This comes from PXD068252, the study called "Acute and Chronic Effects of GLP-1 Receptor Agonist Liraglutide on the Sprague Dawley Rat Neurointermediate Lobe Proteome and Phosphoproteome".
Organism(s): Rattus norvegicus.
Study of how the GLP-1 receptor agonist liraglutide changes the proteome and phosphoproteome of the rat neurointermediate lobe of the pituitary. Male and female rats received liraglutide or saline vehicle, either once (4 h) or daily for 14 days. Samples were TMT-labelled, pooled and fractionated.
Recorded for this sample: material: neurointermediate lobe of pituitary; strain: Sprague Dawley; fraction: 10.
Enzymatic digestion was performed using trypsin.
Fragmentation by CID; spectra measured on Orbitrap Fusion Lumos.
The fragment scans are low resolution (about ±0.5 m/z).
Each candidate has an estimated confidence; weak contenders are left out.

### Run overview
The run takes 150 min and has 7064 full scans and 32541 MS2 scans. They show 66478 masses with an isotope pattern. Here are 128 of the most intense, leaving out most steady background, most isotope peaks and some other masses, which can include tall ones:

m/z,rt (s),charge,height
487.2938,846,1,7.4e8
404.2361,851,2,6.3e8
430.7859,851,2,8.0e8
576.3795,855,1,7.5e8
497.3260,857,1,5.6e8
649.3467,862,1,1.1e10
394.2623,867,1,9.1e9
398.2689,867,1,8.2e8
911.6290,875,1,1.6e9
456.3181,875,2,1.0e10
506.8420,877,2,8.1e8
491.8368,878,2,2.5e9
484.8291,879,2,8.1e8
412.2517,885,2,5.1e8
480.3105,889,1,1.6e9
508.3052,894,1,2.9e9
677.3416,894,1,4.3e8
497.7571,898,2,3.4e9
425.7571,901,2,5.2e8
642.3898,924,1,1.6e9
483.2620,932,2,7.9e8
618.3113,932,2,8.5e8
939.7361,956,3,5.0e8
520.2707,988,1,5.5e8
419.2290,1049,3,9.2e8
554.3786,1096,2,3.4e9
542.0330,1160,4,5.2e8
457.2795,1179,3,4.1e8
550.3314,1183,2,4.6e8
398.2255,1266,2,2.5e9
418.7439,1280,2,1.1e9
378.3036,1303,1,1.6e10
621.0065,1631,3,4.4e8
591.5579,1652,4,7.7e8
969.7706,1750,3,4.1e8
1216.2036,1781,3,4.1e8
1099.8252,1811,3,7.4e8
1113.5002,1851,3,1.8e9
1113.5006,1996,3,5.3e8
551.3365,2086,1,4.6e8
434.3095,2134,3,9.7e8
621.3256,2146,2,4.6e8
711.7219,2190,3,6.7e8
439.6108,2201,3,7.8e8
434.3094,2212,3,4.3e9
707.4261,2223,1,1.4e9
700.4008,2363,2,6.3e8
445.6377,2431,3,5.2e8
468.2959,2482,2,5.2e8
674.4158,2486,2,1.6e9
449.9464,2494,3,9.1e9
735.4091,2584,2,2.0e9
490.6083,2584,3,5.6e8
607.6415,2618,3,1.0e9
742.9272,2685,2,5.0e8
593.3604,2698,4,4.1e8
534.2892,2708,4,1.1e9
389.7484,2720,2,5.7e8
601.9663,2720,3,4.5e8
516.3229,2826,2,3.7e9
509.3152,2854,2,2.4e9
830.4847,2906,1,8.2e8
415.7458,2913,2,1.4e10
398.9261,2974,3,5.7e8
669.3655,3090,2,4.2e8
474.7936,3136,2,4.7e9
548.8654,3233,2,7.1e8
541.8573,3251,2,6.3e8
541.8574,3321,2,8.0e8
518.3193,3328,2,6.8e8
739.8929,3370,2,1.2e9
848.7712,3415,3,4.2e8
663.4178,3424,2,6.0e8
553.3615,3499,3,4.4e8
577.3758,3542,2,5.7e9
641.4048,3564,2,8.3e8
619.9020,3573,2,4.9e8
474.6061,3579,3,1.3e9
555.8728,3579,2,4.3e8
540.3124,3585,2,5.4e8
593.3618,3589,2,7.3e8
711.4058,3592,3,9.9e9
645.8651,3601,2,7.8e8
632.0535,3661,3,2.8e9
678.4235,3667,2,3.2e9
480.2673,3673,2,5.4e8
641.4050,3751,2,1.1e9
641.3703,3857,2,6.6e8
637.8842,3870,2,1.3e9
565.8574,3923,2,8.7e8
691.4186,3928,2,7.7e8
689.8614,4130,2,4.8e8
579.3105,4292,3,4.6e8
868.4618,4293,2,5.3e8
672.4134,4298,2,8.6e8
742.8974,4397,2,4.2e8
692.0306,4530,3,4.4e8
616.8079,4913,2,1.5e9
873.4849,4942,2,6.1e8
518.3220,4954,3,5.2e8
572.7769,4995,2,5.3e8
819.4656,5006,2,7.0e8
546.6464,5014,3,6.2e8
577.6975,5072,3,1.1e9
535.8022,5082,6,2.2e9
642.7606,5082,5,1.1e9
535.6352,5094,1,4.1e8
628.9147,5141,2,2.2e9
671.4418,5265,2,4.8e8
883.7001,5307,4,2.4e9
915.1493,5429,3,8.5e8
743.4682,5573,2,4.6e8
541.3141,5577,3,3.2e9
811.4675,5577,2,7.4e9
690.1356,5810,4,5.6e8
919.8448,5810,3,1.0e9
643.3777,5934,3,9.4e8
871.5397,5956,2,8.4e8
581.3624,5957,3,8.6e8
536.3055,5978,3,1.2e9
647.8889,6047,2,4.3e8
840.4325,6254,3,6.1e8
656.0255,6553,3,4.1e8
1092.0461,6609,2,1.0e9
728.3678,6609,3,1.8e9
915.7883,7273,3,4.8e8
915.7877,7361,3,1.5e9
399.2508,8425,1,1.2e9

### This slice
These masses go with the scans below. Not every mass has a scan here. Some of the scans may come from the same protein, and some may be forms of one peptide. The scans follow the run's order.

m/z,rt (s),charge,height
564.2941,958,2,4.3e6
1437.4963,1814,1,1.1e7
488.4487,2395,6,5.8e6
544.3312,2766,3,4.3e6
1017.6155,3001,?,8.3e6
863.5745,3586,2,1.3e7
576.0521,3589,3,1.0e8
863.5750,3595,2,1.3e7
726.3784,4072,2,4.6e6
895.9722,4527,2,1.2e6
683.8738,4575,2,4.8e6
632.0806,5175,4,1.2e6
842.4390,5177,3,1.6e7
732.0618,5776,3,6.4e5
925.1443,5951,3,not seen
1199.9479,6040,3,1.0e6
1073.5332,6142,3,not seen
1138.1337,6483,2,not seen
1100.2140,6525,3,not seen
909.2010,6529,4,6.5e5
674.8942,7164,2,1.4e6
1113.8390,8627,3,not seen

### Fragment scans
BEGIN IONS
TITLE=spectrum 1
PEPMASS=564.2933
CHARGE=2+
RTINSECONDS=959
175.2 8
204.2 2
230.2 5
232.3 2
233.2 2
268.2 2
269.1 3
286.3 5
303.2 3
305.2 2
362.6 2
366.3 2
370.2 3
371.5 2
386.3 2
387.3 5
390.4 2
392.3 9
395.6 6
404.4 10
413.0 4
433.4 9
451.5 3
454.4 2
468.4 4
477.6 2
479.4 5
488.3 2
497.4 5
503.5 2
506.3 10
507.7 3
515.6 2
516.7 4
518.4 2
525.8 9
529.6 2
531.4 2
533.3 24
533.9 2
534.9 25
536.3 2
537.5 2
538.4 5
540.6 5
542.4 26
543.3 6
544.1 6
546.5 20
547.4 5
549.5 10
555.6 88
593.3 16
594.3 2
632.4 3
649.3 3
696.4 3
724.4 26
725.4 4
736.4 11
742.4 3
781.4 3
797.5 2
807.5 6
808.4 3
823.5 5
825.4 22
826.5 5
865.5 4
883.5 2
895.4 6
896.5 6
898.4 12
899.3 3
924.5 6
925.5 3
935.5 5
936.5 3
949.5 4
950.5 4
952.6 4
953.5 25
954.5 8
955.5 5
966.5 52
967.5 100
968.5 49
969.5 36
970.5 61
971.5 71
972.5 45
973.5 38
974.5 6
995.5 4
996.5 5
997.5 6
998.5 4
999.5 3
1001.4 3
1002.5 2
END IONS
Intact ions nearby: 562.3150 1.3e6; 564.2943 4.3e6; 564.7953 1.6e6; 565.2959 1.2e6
Marked peaks:
175.2 y1
303.2 y2
387.3 y3-NH3
392.3 b1
404.4 y3
479.4 b2
555.6 p-H2O^2
593.3 b3
594.3 b3+i
632.4 y5-NH3
649.3 y5
724.4 b4
725.4 b4+i
736.4 y6
807.5 b5-H2O
825.4 b5
826.5 b5+i
935.5 b6-H2O
953.5 b6
954.5 b6+i
Peptide matches:
* [TMTpro]-SSNMTQR (confidence 0.99)
Protein: Neurobeachin (Nbea, A0A8I6AP41)

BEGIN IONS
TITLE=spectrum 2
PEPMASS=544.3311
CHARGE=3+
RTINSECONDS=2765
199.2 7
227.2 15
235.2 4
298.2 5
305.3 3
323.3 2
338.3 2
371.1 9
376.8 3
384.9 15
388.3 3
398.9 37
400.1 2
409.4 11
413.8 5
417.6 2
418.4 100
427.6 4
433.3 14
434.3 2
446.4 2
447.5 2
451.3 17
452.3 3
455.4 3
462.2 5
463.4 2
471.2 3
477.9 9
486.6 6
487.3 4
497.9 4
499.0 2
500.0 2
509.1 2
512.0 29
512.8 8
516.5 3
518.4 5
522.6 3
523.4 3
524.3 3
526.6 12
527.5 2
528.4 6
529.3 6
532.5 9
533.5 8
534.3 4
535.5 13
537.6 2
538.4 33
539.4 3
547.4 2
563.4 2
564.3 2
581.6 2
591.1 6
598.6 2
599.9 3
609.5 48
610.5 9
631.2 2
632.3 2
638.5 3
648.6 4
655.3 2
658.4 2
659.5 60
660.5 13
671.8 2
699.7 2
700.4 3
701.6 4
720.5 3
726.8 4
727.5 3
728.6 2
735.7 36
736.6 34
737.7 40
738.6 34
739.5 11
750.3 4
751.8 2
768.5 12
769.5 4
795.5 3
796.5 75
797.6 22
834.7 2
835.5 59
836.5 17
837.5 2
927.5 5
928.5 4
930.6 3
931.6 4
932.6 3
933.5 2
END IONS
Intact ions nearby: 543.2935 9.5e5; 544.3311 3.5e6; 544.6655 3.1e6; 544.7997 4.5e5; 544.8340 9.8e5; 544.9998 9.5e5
Marked peaks:
398.9 b4^2
409.4 y5-H2O^2
418.4 y5^2
433.3 b1
434.3 b1+i
451.3 y1
452.3 y1+i
477.9 y6-H2O^2
512.0 b6^2
518.4 a2
528.4 b2-H2O
538.4 y2
539.4 y2+i
599.9 y8^2
609.5 y3
610.5 y3+i
659.5 b3
660.5 b3+i
796.5 b4
797.6 b4+i
835.5 y5
836.5 y5+i
Peptide matches:
* [TMTpro]-QILHPEASK[TMTpro] (confidence 0.99)
Protein: Epithelial splicing regulatory protein 1 (Esrp1, B2RYD2)

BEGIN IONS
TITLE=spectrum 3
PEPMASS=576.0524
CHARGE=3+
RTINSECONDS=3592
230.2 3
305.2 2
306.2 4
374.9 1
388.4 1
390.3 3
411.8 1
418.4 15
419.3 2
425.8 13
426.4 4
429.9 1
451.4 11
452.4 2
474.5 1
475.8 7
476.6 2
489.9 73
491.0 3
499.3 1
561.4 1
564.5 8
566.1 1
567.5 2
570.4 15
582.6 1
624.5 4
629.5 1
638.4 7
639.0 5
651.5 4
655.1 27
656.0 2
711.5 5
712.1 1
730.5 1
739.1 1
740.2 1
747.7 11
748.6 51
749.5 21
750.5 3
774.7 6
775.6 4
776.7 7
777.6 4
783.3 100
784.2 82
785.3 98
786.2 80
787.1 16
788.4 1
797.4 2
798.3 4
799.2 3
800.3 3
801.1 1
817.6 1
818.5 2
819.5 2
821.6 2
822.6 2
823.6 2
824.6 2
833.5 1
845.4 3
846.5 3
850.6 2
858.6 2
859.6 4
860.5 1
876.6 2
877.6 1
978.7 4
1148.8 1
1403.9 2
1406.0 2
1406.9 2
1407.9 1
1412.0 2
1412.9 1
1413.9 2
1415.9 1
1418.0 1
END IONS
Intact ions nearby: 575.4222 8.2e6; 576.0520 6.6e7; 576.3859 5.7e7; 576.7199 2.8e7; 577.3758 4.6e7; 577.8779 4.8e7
Marked peaks:
390.3 a1
418.4 b1
419.3 b1+i
425.8 b2^2
451.4 y1
452.4 y1+i
489.9 b3^2
564.5 y2
570.4 p-H2O^3
638.4 b6^2
651.5 y3
655.1 y6^2
748.6 y4
749.5 y4+i
850.6 b2
859.6 y5-NH3
860.5 y5-NH3+i
876.6 y5
877.6 y5+i
978.7 b3
Peptide matches:
* [TMTpro]-IK[TMTpro]QPSLK[TMTpro] (confidence 0.99)
Protein: SPARC/osteonectin, cwcv and kazal like domains proteoglycan 2 (Spock2, A0ABK0M3A9)

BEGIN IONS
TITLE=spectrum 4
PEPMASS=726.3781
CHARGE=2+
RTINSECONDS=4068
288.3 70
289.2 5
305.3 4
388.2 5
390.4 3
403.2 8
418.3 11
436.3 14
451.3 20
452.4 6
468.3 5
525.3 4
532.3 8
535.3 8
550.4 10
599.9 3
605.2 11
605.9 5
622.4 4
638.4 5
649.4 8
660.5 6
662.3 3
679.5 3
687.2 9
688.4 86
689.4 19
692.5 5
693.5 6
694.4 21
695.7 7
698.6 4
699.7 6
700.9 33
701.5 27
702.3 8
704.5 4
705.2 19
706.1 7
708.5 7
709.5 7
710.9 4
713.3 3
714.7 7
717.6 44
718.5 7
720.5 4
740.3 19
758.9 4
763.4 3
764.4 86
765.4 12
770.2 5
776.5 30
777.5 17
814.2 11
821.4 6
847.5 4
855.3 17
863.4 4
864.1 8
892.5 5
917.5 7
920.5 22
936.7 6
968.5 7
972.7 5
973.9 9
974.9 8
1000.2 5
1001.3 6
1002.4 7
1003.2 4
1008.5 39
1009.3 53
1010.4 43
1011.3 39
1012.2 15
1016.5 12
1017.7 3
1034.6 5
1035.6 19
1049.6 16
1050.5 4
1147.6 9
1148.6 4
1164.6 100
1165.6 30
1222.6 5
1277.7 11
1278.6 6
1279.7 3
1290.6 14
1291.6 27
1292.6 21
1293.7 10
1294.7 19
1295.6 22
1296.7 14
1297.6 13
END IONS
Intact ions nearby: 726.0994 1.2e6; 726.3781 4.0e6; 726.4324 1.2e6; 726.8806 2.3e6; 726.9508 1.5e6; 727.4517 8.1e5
Marked peaks:
288.3 y2
403.2 y3
436.3 b1
532.3 y4
535.3 b2
649.4 b3
688.4 y6
689.4 y6+i
717.6 p-H2O^2
764.4 b4
765.4 b4+i
821.4 b5
892.5 a6
917.5 y8
920.5 b6
1016.5 y9
1017.7 y9+i
1049.6 b7
1050.5 b7+i
1147.6 b8-NH3
1148.6 b8-NH3+i
1164.6 b8
1165.6 b8+i
1277.7 b9
1278.6 b9+i
Peptide matches:
* [TMTpro]-MVNDGVEDLR (confidence 0.99)
Protein: Glutathione S-transferase P (Gstp1, P04906)

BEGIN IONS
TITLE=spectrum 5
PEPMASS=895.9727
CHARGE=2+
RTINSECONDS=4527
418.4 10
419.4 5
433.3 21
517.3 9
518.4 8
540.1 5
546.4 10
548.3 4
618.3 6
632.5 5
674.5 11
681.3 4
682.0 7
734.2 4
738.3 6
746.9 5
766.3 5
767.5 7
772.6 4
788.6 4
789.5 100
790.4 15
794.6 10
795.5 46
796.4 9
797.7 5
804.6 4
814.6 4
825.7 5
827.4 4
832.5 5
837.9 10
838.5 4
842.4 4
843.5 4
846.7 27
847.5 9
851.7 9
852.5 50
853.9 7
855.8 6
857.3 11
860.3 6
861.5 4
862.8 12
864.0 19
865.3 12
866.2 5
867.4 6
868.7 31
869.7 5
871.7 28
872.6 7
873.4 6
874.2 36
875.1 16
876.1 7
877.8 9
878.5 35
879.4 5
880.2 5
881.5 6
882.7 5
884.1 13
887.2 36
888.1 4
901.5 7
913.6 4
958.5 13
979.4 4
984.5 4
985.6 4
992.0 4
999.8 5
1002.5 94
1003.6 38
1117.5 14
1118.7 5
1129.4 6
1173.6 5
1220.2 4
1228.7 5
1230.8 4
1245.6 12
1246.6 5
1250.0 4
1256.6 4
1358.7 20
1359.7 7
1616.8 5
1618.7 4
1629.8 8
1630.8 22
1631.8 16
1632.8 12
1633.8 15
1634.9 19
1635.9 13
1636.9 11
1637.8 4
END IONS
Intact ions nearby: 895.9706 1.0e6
Marked peaks:
433.3 b1
517.3 y5
546.4 b2
618.3 y6
674.5 b3
772.6 b4-NH3
789.5 b4
790.4 b4+i
887.2 p-H2O^2
901.5 y8
984.5 y9-H2O
1002.5 y9
1003.6 y9+i
1117.5 y10
1118.7 y10+i
1173.6 b7
1228.7 y11-NH3
1245.6 y11
1246.6 y11+i
1256.6 b8-H2O
1358.7 y12
1359.7 y12+i
Peptide matches:
* [TMTpro]-QLQDTPWTSGPTR (confidence 0.99)
Protein: E3 ubiquitin-protein ligase TRIM56 (Trim56, A6J044)

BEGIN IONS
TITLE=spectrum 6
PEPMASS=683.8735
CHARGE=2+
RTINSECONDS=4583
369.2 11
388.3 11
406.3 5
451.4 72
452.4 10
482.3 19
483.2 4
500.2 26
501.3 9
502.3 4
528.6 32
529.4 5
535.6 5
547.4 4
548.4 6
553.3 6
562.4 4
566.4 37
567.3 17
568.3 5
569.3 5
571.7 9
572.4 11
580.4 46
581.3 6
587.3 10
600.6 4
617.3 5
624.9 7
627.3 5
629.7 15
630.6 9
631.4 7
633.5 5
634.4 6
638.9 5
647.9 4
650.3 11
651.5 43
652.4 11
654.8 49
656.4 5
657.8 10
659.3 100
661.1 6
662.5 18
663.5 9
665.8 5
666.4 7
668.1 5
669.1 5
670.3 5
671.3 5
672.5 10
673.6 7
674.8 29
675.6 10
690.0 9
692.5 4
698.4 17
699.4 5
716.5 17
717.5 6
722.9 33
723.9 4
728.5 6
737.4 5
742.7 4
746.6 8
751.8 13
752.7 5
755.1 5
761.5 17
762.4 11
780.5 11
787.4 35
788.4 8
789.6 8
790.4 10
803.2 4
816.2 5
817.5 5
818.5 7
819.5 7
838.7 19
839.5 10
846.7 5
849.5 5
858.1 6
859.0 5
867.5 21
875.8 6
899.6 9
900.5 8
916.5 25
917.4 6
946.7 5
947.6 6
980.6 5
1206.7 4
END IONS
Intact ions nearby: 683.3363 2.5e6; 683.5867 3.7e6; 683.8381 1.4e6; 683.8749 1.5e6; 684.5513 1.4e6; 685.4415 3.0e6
Marked peaks:
369.2 b4-H2O
451.4 y1
452.4 y1+i
482.3 b5-H2O
483.2 b5-H2O+i
500.2 b5
501.3 b5+i
562.4 y2-H2O
569.3 b6-H2O
580.4 y2
581.3 y2+i
587.3 b6
633.5 y3-H2O
634.4 y3-NH3
651.5 y3
652.4 y3+i
674.8 p-H2O^2
698.4 b7-H2O
699.4 b7-H2O+i
716.5 b7
717.5 b7+i
780.5 y4
787.4 b8
788.4 b8+i
849.5 y5-H2O
867.5 y5
916.5 b9
917.4 b9+i
980.6 y6
Peptide matches:
* [Acetyl]-ASVSLSEAEK[TMTpro] (confidence 0.99)
Protein: Ribosomal RNA-processing protein 42 (Exosc7, A0ABK0M8G9)

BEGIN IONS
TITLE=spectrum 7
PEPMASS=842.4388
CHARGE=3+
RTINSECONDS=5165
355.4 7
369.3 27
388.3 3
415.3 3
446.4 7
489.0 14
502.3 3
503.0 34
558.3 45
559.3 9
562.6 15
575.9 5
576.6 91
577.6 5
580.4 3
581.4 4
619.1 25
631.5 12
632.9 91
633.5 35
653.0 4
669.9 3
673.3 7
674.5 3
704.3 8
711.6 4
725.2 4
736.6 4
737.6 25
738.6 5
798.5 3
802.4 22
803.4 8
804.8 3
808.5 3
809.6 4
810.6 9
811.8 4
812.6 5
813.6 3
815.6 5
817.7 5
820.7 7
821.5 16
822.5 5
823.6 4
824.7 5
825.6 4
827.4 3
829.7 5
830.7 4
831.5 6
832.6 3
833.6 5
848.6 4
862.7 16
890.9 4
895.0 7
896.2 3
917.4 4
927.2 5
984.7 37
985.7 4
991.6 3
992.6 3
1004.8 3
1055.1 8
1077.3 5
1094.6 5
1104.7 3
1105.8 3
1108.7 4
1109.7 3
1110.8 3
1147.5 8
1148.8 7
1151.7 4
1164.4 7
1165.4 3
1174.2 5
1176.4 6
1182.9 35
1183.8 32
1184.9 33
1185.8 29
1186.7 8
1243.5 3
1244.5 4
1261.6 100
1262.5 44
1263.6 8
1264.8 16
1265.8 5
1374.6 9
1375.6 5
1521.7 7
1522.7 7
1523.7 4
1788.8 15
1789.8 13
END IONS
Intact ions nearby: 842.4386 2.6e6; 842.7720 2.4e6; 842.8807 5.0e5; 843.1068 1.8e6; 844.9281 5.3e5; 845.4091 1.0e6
Marked peaks:
369.3 b1^2
446.4 b3^2
503.0 b4^2
558.3 y4
559.3 y4+i
576.6 b5^2
631.5 y10^2
632.9 b6^2
673.3 y5
674.5 y5+i
725.2 b8^2
737.6 b1
738.6 b1+i
802.4 y6
803.4 y6+i
862.7 b10^2
895.0 y15^2
917.4 y7
927.2 b11^2
984.7 b12^2
1004.8 b4
1077.3 y8
1094.6 b14^2
1151.7 b5
1164.4 y9
1165.4 y9+i
1243.5 y10-H2O
1244.5 y10-NH3
1261.6 y10
1262.5 y10+i
1264.8 b6
1265.8 b6+i
1374.6 y11
1375.6 y11+i
1521.7 y12
1522.7 y12+i
1788.8 y15
1789.8 y15+i
Peptide matches:
* [TMTpro]-K[TMTpro]PGIFIPSC[Carbamidomethyl]DEDGYYR (confidence 0.99)
Protein: SPARC/osteonectin, cwcv and kazal like domains proteoglycan 2 (Spock2, A0ABK0M3A9)

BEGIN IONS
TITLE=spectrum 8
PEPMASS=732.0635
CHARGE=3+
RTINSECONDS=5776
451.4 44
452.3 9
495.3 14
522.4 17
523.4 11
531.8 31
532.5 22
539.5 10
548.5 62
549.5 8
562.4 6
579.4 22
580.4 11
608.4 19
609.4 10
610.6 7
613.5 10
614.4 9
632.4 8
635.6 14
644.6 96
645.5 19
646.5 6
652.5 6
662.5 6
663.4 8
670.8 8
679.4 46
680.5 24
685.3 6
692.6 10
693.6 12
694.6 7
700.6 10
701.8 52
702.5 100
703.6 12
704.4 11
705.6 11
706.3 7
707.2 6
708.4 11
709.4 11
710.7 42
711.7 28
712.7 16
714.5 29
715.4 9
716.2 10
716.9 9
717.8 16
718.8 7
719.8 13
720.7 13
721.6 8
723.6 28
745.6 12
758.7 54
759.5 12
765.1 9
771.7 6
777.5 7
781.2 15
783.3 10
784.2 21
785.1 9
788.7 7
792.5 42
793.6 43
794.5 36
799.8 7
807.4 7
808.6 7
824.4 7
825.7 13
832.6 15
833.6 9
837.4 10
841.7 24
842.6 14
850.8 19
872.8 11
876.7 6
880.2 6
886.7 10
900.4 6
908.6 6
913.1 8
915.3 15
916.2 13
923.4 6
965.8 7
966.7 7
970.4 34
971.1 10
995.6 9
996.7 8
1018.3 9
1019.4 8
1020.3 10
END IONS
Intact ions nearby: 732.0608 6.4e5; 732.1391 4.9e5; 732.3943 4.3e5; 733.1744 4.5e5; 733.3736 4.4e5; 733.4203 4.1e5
Marked peaks:
451.4 y1
452.3 y1+i
495.3 b6
531.8 y6^2
562.4 y2-NH3
579.4 y2
608.4 b7
609.4 b7+i
644.6 y8^2
679.4 b8 or b14^2
701.8 y9^2
708.4 y3
758.7 y10^2
792.5 b9
970.4 y15^2
Peptide matches:
* [Acetyl]-AAAPAALALDPQPQEEQK[TMTpro] (confidence 0.99)
Protein: Rab GTPase-binding effector protein 2 (Rabep2, Q62835)

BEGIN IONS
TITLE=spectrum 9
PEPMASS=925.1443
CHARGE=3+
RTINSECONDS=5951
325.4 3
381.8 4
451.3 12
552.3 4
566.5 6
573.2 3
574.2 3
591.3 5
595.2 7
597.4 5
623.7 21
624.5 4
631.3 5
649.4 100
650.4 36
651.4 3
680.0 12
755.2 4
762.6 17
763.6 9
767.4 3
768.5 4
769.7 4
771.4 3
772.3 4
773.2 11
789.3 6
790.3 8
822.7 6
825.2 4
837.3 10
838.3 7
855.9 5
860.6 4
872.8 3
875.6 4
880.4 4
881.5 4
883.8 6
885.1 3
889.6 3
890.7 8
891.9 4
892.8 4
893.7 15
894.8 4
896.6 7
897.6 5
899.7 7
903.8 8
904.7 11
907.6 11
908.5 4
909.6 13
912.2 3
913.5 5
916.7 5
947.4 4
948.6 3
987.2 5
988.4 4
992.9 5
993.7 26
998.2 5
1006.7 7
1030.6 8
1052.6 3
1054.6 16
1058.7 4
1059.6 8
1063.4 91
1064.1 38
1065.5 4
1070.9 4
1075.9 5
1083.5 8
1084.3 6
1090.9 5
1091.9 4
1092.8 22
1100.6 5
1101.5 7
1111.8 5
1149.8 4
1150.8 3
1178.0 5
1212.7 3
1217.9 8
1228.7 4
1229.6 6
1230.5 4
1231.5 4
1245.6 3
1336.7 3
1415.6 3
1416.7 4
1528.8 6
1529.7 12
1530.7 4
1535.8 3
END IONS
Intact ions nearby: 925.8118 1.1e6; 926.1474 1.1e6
Marked peaks:
451.3 y1
552.3 y2
573.2 b6-H2O
574.2 b6-NH3
591.3 b6
623.7 y10^2
649.4 y3
650.4 y3+i
680.0 y11^2
762.6 y4
763.6 y4+i
773.2 y12^2
789.3 b8
837.3 y13^2
890.7 y5
893.7 y14^2
1063.4 b21^2
1100.6 b11
1229.6 b12
1230.5 b12+i
1245.6 y10
1415.6 b13
1528.8 b14
Peptide matches:
* C[Carbamidomethyl]SATGNPTPTLEWIGGPSGQLPTK[TMTpro] (confidence 0.99)
Protein: Basement membrane-specific heparan sulfate proteoglycan core protein (Hspg2, A0A8I6ASH2)

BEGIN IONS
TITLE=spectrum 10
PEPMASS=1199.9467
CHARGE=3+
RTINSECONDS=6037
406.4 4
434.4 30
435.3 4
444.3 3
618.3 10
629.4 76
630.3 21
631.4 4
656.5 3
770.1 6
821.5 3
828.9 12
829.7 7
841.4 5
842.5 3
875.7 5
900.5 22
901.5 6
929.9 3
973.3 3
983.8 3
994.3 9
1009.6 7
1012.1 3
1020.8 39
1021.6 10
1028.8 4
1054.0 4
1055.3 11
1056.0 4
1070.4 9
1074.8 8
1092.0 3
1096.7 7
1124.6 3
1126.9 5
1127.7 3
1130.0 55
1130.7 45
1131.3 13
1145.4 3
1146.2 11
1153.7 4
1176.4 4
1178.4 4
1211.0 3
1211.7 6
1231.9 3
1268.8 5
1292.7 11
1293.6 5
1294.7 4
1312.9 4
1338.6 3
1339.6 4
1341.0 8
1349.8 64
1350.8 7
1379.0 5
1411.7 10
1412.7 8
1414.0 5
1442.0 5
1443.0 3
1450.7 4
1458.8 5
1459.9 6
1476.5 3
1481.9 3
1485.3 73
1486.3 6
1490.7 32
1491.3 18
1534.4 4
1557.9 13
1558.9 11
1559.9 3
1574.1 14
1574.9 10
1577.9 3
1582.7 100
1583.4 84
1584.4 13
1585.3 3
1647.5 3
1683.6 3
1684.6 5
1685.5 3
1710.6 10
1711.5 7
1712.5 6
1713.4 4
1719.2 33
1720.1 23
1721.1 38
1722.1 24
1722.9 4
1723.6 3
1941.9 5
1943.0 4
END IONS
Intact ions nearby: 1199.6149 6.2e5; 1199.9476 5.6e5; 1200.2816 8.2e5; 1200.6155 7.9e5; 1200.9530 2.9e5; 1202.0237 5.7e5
Marked peaks:
406.4 a1
434.4 b1
435.3 b1+i
444.3 y4
618.3 b3
629.4 y6
630.3 y6+i
656.5 y11^2
770.1 y13^2
841.4 y8
842.5 y8+i
900.5 b6
994.3 y26^3
1020.8 y17^2
1070.4 y18^2
1341.0 y23-H2O^2 or y23-NH3^2
1349.8 y23^2
1414.0 y24^2
1458.8 b11
1485.3 b23^2
1490.7 y26^2
1534.4 y27^2
1557.9 b12
1558.9 b12+i
1574.1 y28-H2O^2 or y28-NH3^2
1577.9 b25^2
1582.7 y28^2
Peptide matches:
* [TMTpro]-EPSPGQPSNFIVPFQ[Deamidated]EQVWQRPDGQPATR (confidence 0.35)
* [TMTpro]-EPSPGQPSNFIVPFQEQ[Deamidated]VWQRPDGQPATR (confidence 0.30)
* [TMTpro]-EPSPGQPSNFIVPFQEQVWQ[Deamidated]RPDGQPATR (confidence 0.15)
* [TMTpro]-EPSPGQPSN[Deamidated]FIVPFQEQVWQRPDGQPATR (confidence 0.10)
Protein: Basement membrane-specific heparan sulfate proteoglycan core protein (Hspg2, A0A8I6ASH2)

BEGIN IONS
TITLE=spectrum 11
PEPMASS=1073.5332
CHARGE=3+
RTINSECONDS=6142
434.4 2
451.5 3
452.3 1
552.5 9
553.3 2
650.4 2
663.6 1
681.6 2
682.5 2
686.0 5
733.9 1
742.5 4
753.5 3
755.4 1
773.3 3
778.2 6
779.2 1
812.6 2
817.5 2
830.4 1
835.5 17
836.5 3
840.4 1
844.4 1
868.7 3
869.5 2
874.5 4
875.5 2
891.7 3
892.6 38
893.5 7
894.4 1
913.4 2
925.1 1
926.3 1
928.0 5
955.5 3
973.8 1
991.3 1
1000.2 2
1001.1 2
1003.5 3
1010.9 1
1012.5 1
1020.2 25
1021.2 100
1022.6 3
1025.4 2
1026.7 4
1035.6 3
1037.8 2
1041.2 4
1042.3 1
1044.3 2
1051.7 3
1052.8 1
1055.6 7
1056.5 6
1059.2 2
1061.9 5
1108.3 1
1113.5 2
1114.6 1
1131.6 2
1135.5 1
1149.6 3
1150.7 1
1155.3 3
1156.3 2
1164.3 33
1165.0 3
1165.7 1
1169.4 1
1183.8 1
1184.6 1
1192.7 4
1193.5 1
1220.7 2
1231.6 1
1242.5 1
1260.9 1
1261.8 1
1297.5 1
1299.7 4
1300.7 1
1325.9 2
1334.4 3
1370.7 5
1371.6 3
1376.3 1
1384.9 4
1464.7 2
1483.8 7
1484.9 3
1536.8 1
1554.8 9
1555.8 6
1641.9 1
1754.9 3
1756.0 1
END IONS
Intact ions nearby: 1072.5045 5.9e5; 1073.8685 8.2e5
Marked peaks:
451.5 y1
452.3 y1+i
552.5 y2
553.3 y2+i
753.5 b4
835.5 y5
836.5 y5+i
868.7 y14^2
874.5 y6-H2O
875.5 y6-H2O+i
892.6 y6
893.5 y6+i
955.5 b6
1003.5 y7-H2O
1026.7 b17-H2O^2
1035.6 b17^2
1149.6 y8
1150.7 y8+i
1155.3 b19-H2O^2
1164.3 b19^2
1192.7 b20^2
1220.7 y9
1299.7 b9
1300.7 b9+i
1370.7 b10
1371.6 b10+i
1464.7 y11
1483.8 b11
1484.9 b11+i
1554.8 b12
1555.8 b12+i
1754.9 b14
1756.0 b14+i
Peptide matches:
* [TMTpro]-ETFASDTNEALASLDEAQEGPGETK[TMTpro] (confidence 0.99)
Protein: Phosphorylated adapter RNA export protein (Phax, Q63068)

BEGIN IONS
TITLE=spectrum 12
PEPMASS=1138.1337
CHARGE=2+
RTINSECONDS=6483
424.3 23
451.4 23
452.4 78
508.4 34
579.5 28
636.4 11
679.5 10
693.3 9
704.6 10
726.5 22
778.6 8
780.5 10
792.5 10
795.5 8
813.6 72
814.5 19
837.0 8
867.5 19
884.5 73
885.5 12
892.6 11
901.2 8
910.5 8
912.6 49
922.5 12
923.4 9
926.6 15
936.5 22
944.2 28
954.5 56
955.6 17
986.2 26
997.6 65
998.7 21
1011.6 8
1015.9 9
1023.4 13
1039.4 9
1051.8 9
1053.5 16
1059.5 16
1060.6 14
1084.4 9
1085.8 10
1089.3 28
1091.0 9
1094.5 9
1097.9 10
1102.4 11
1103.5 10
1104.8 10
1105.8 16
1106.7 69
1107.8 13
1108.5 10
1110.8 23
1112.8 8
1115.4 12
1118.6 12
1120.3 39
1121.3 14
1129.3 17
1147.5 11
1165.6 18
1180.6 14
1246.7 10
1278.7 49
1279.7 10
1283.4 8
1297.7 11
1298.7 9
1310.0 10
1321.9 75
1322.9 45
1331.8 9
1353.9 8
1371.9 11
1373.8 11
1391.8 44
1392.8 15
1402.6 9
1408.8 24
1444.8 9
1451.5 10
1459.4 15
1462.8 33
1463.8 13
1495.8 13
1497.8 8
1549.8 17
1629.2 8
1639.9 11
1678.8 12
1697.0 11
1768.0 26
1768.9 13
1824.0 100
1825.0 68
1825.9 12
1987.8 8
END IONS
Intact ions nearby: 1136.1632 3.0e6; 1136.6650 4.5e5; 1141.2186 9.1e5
Marked peaks:
424.3 a1
451.4 y1
452.4 b1
508.4 y2
579.5 y3
636.4 b3
693.3 b4
726.5 y4
780.5 b5
795.5 y5-H2O
813.6 y5
814.5 y5+i
867.5 b6
884.5 y6
885.5 y6+i
912.6 y16^2
926.6 a7
936.5 b7-H2O
954.5 b7
955.6 b7+i
997.6 y7
998.7 y7+i
1110.8 y8
1129.3 p-H2O^2
1165.6 b9
1278.7 b10
1279.7 b10+i
1321.9 y10
1322.9 y10+i
1373.8 b11-H2O
1391.8 b11
1392.8 b11+i
1408.8 y11
1444.8 b12-H2O
1462.8 b12
1463.8 b12+i
1495.8 y12
1549.8 b13
1639.9 y14
1697.0 b14
1768.0 b15
1768.9 b15+i
1824.0 y16
Peptide matches:
* [TMTpro]-FPSGSSSPNILASFAGK[TMTpro] (confidence 0.99)
Protein: Coiled-coil domain-containing protein 80 (Ccdc80, Q6QD51)

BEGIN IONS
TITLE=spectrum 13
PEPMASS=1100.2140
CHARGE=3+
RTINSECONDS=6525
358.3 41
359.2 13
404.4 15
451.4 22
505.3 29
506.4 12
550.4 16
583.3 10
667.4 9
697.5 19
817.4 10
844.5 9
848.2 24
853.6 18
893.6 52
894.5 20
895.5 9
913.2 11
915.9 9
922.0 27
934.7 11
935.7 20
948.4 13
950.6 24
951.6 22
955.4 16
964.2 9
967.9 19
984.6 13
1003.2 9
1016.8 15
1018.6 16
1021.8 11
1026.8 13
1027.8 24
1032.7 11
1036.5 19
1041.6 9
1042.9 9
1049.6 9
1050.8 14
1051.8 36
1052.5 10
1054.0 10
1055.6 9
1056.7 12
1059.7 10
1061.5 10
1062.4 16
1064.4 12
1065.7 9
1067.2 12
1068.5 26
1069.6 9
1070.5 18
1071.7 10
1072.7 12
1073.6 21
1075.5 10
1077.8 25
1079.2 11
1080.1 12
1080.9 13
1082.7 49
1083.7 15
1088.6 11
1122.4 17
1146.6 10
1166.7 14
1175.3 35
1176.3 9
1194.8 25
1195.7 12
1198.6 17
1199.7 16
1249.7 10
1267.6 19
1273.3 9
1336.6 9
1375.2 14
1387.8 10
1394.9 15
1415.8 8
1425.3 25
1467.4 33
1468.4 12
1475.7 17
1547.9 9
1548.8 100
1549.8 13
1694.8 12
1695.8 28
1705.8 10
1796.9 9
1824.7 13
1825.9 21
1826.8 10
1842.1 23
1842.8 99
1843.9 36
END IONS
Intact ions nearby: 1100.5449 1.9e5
Marked peaks:
451.4 y1
505.3 b2-H2O
506.4 b2-H2O+i
550.4 y2
667.4 b4
697.5 y3
853.6 b15^2
893.6 y5
894.5 y5+i
950.6 y6
1016.8 b17^2
1051.8 y7
1067.2 b18^2
1166.7 y8
1175.3 b20^2
1198.6 b10
1199.7 b10+i
1267.6 y9 or b11-H2O
1273.3 y21^2
1375.2 b24^2
1415.8 b25-H2O^2
1705.8 b15
Peptide matches:
* [TMTpro]-AFGSSGGGC[Carbamidomethyl]ISEGYAYYTDTGPVFVK[TMTpro] (confidence 0.90)
Protein: protein-ribulosamine 3-kinase (Fn3k, D3ZZU8)

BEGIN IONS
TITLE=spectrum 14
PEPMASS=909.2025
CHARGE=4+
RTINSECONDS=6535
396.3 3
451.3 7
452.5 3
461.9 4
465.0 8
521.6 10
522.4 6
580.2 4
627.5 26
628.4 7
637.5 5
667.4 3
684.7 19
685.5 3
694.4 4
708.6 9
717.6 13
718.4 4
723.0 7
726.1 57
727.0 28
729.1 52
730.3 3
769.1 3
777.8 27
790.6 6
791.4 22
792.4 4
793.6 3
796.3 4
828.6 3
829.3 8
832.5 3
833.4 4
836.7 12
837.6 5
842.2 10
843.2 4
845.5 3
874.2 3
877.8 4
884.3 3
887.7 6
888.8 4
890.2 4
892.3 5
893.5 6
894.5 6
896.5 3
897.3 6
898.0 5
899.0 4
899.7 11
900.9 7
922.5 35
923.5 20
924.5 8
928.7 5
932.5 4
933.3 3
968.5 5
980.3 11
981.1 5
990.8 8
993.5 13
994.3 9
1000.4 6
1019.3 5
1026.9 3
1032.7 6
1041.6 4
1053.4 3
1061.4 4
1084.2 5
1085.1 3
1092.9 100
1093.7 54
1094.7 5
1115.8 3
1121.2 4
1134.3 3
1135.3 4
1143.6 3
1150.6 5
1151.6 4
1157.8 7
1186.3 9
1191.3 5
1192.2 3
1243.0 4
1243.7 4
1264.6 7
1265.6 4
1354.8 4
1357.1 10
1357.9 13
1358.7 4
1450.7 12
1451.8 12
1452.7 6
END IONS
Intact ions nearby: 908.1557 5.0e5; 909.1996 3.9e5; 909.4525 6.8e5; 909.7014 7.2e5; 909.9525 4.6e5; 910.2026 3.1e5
Marked peaks:
451.3 y1
465.0 y6^2
521.6 y7^2
522.4 y2
627.5 y9^2
637.5 b4
684.7 y10^2
694.4 y4
726.1 b11^2
729.1 y16^3
777.8 y11^2
791.4 b6
792.4 b6+i
842.2 y12^2
922.5 b7
923.5 b7+i
928.7 y6
980.3 y14^2
1041.6 y7
1092.9 y16^2
1150.6 b9
1151.6 b9+i
1264.6 b10
1265.6 b10+i
1357.1 y20^2
1450.7 b11 or y22^2
Peptide matches:
* [TMTpro]-STSGPGMPMNWPQFEEWNPDLPHTAAK[TMTpro] (confidence 0.99)
Protein: Protein kinase C and casein kinase substrate in neurons protein 1 (Pacsin1, Q9Z0W5)

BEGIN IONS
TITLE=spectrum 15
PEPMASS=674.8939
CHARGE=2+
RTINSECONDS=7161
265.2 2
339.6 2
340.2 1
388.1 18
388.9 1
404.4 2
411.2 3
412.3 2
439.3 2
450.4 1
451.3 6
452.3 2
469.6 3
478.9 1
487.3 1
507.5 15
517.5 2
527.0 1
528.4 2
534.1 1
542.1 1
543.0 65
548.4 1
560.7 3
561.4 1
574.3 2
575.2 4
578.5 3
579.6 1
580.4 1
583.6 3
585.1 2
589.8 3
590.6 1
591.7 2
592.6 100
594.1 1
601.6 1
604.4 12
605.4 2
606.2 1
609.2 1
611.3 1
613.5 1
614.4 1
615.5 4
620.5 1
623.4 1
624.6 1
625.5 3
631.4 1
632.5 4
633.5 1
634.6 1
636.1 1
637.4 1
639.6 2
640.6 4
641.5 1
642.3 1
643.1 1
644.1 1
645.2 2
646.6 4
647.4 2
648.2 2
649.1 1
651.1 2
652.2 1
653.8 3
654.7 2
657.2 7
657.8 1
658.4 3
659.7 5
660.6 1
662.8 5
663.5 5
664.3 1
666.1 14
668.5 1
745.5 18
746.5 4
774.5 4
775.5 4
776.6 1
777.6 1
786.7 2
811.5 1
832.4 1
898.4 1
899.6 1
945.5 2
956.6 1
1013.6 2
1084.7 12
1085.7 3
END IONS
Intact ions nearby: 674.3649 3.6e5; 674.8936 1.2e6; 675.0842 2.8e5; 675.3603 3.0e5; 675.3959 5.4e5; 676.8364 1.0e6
Marked peaks:
265.2 y2
507.5 y6
604.4 y7 or a3
632.5 b3
633.5 b3+i
666.1 p-H2O^2
745.5 b4
746.5 b4+i
945.5 y10
1084.7 b9
1085.7 b9+i
Peptide matches:
* [TMTpro]-VIDLPGGGAVF (confidence 0.99)
Protein: protein-ribulosamine 3-kinase (Fn3k, D3ZZU8)

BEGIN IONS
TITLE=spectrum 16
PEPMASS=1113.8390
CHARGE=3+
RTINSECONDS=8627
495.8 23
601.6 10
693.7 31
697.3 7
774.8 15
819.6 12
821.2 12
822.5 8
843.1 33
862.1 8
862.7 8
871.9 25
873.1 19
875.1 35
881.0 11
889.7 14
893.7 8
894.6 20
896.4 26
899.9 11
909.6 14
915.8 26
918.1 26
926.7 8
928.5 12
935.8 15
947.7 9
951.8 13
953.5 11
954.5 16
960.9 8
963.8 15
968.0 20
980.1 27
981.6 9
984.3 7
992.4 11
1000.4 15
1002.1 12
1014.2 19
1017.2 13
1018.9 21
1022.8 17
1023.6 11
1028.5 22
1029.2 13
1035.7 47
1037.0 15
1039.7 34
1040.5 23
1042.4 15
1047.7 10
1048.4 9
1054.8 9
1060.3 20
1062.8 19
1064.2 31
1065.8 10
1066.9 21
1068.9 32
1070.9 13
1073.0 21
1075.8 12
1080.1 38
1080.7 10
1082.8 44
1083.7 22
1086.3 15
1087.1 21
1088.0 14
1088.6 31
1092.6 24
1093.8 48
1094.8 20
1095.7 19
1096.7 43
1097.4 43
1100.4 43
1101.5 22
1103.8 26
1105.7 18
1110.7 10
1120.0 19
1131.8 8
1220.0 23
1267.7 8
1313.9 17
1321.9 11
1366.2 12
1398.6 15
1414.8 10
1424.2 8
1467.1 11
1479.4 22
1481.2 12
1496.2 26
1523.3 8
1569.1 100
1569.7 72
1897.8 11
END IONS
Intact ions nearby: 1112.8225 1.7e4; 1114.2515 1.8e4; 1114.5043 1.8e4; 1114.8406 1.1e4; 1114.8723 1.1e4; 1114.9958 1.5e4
Marked peaks: none
Peptide matches: no confident match

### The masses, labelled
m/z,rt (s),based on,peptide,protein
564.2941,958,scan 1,[TMTpro]-SSNMTQR,Nbea
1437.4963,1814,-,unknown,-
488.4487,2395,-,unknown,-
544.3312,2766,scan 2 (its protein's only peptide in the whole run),[TMTpro]-QILHPEASK[TMTpro],Esrp1 (rests on one peptide)
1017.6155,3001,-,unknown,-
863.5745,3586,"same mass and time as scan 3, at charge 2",[TMTpro]-IK[TMTpro]QPSLK[TMTpro],Spock2
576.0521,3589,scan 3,[TMTpro]-IK[TMTpro]QPSLK[TMTpro],Spock2
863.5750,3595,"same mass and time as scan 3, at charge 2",[TMTpro]-IK[TMTpro]QPSLK[TMTpro],Spock2
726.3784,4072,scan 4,[TMTpro]-MVNDGVEDLR,Gstp1
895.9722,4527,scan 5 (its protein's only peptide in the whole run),[TMTpro]-QLQDTPWTSGPTR,Trim56 (rests on one peptide)
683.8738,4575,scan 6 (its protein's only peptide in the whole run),[Acetyl]-ASVSLSEAEK[TMTpro],Exosc7 (rests on one peptide)
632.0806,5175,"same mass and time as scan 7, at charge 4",[TMTpro]-K[TMTpro]PGIFIPSC[Carbamidomethyl]DEDGYYR,Spock2
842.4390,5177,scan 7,[TMTpro]-K[TMTpro]PGIFIPSC[Carbamidomethyl]DEDGYYR,Spock2
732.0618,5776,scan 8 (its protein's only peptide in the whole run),[Acetyl]-AAAPAALALDPQPQEEQK[TMTpro],Rabep2 (rests on one peptide)
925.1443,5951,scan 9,C[Carbamidomethyl]SATGNPTPTLEWIGGPSGQLPTK[TMTpro],Hspg2
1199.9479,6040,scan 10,[TMTpro]-EPSPGQPSNFIVPFQ[Deamidated]EQVWQRPDGQPATR (site uncertain),Hspg2
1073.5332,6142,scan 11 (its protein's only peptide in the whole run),[TMTpro]-ETFASDTNEALASLDEAQEGPGETK[TMTpro],Phax (rests on one peptide)
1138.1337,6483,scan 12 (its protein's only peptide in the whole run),[TMTpro]-FPSGSSSPNILASFAGK[TMTpro],Ccdc80 (rests on one peptide)
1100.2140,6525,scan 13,[TMTpro]-AFGSSGGGC[Carbamidomethyl]ISEGYAYYTDTGPVFVK[TMTpro],Fn3k
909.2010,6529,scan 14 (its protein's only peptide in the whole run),[TMTpro]-STSGPGMPMNWPQFEEWNPDLPHTAAK[TMTpro],Pacsin1 (rests on one peptide)
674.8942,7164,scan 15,[TMTpro]-VIDLPGGGAVF,Fn3k
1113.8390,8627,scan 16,unknown,-

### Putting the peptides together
- Scans 3 and 7: 2 peptides of SPARC/osteonectin, cwcv and kazal like domains proteoglycan 2 (Spock2, A0ABK0M3A9). These scans cover residues 121-127 and 328-343 of its 464 residues.
- Scans 9 and 10: 2 peptides of Basement membrane-specific heparan sulfate proteoglycan core protein (Hspg2, A0A8I6ASH2). These scans cover residues 1045-1073 and 1885-1908 of its 4387 residues.
- Scans 13 and 15: 2 peptides of protein-ribulosamine 3-kinase (Fn3k, D3ZZU8). These scans cover residues 16-41 and 76-86 of its 309 residues.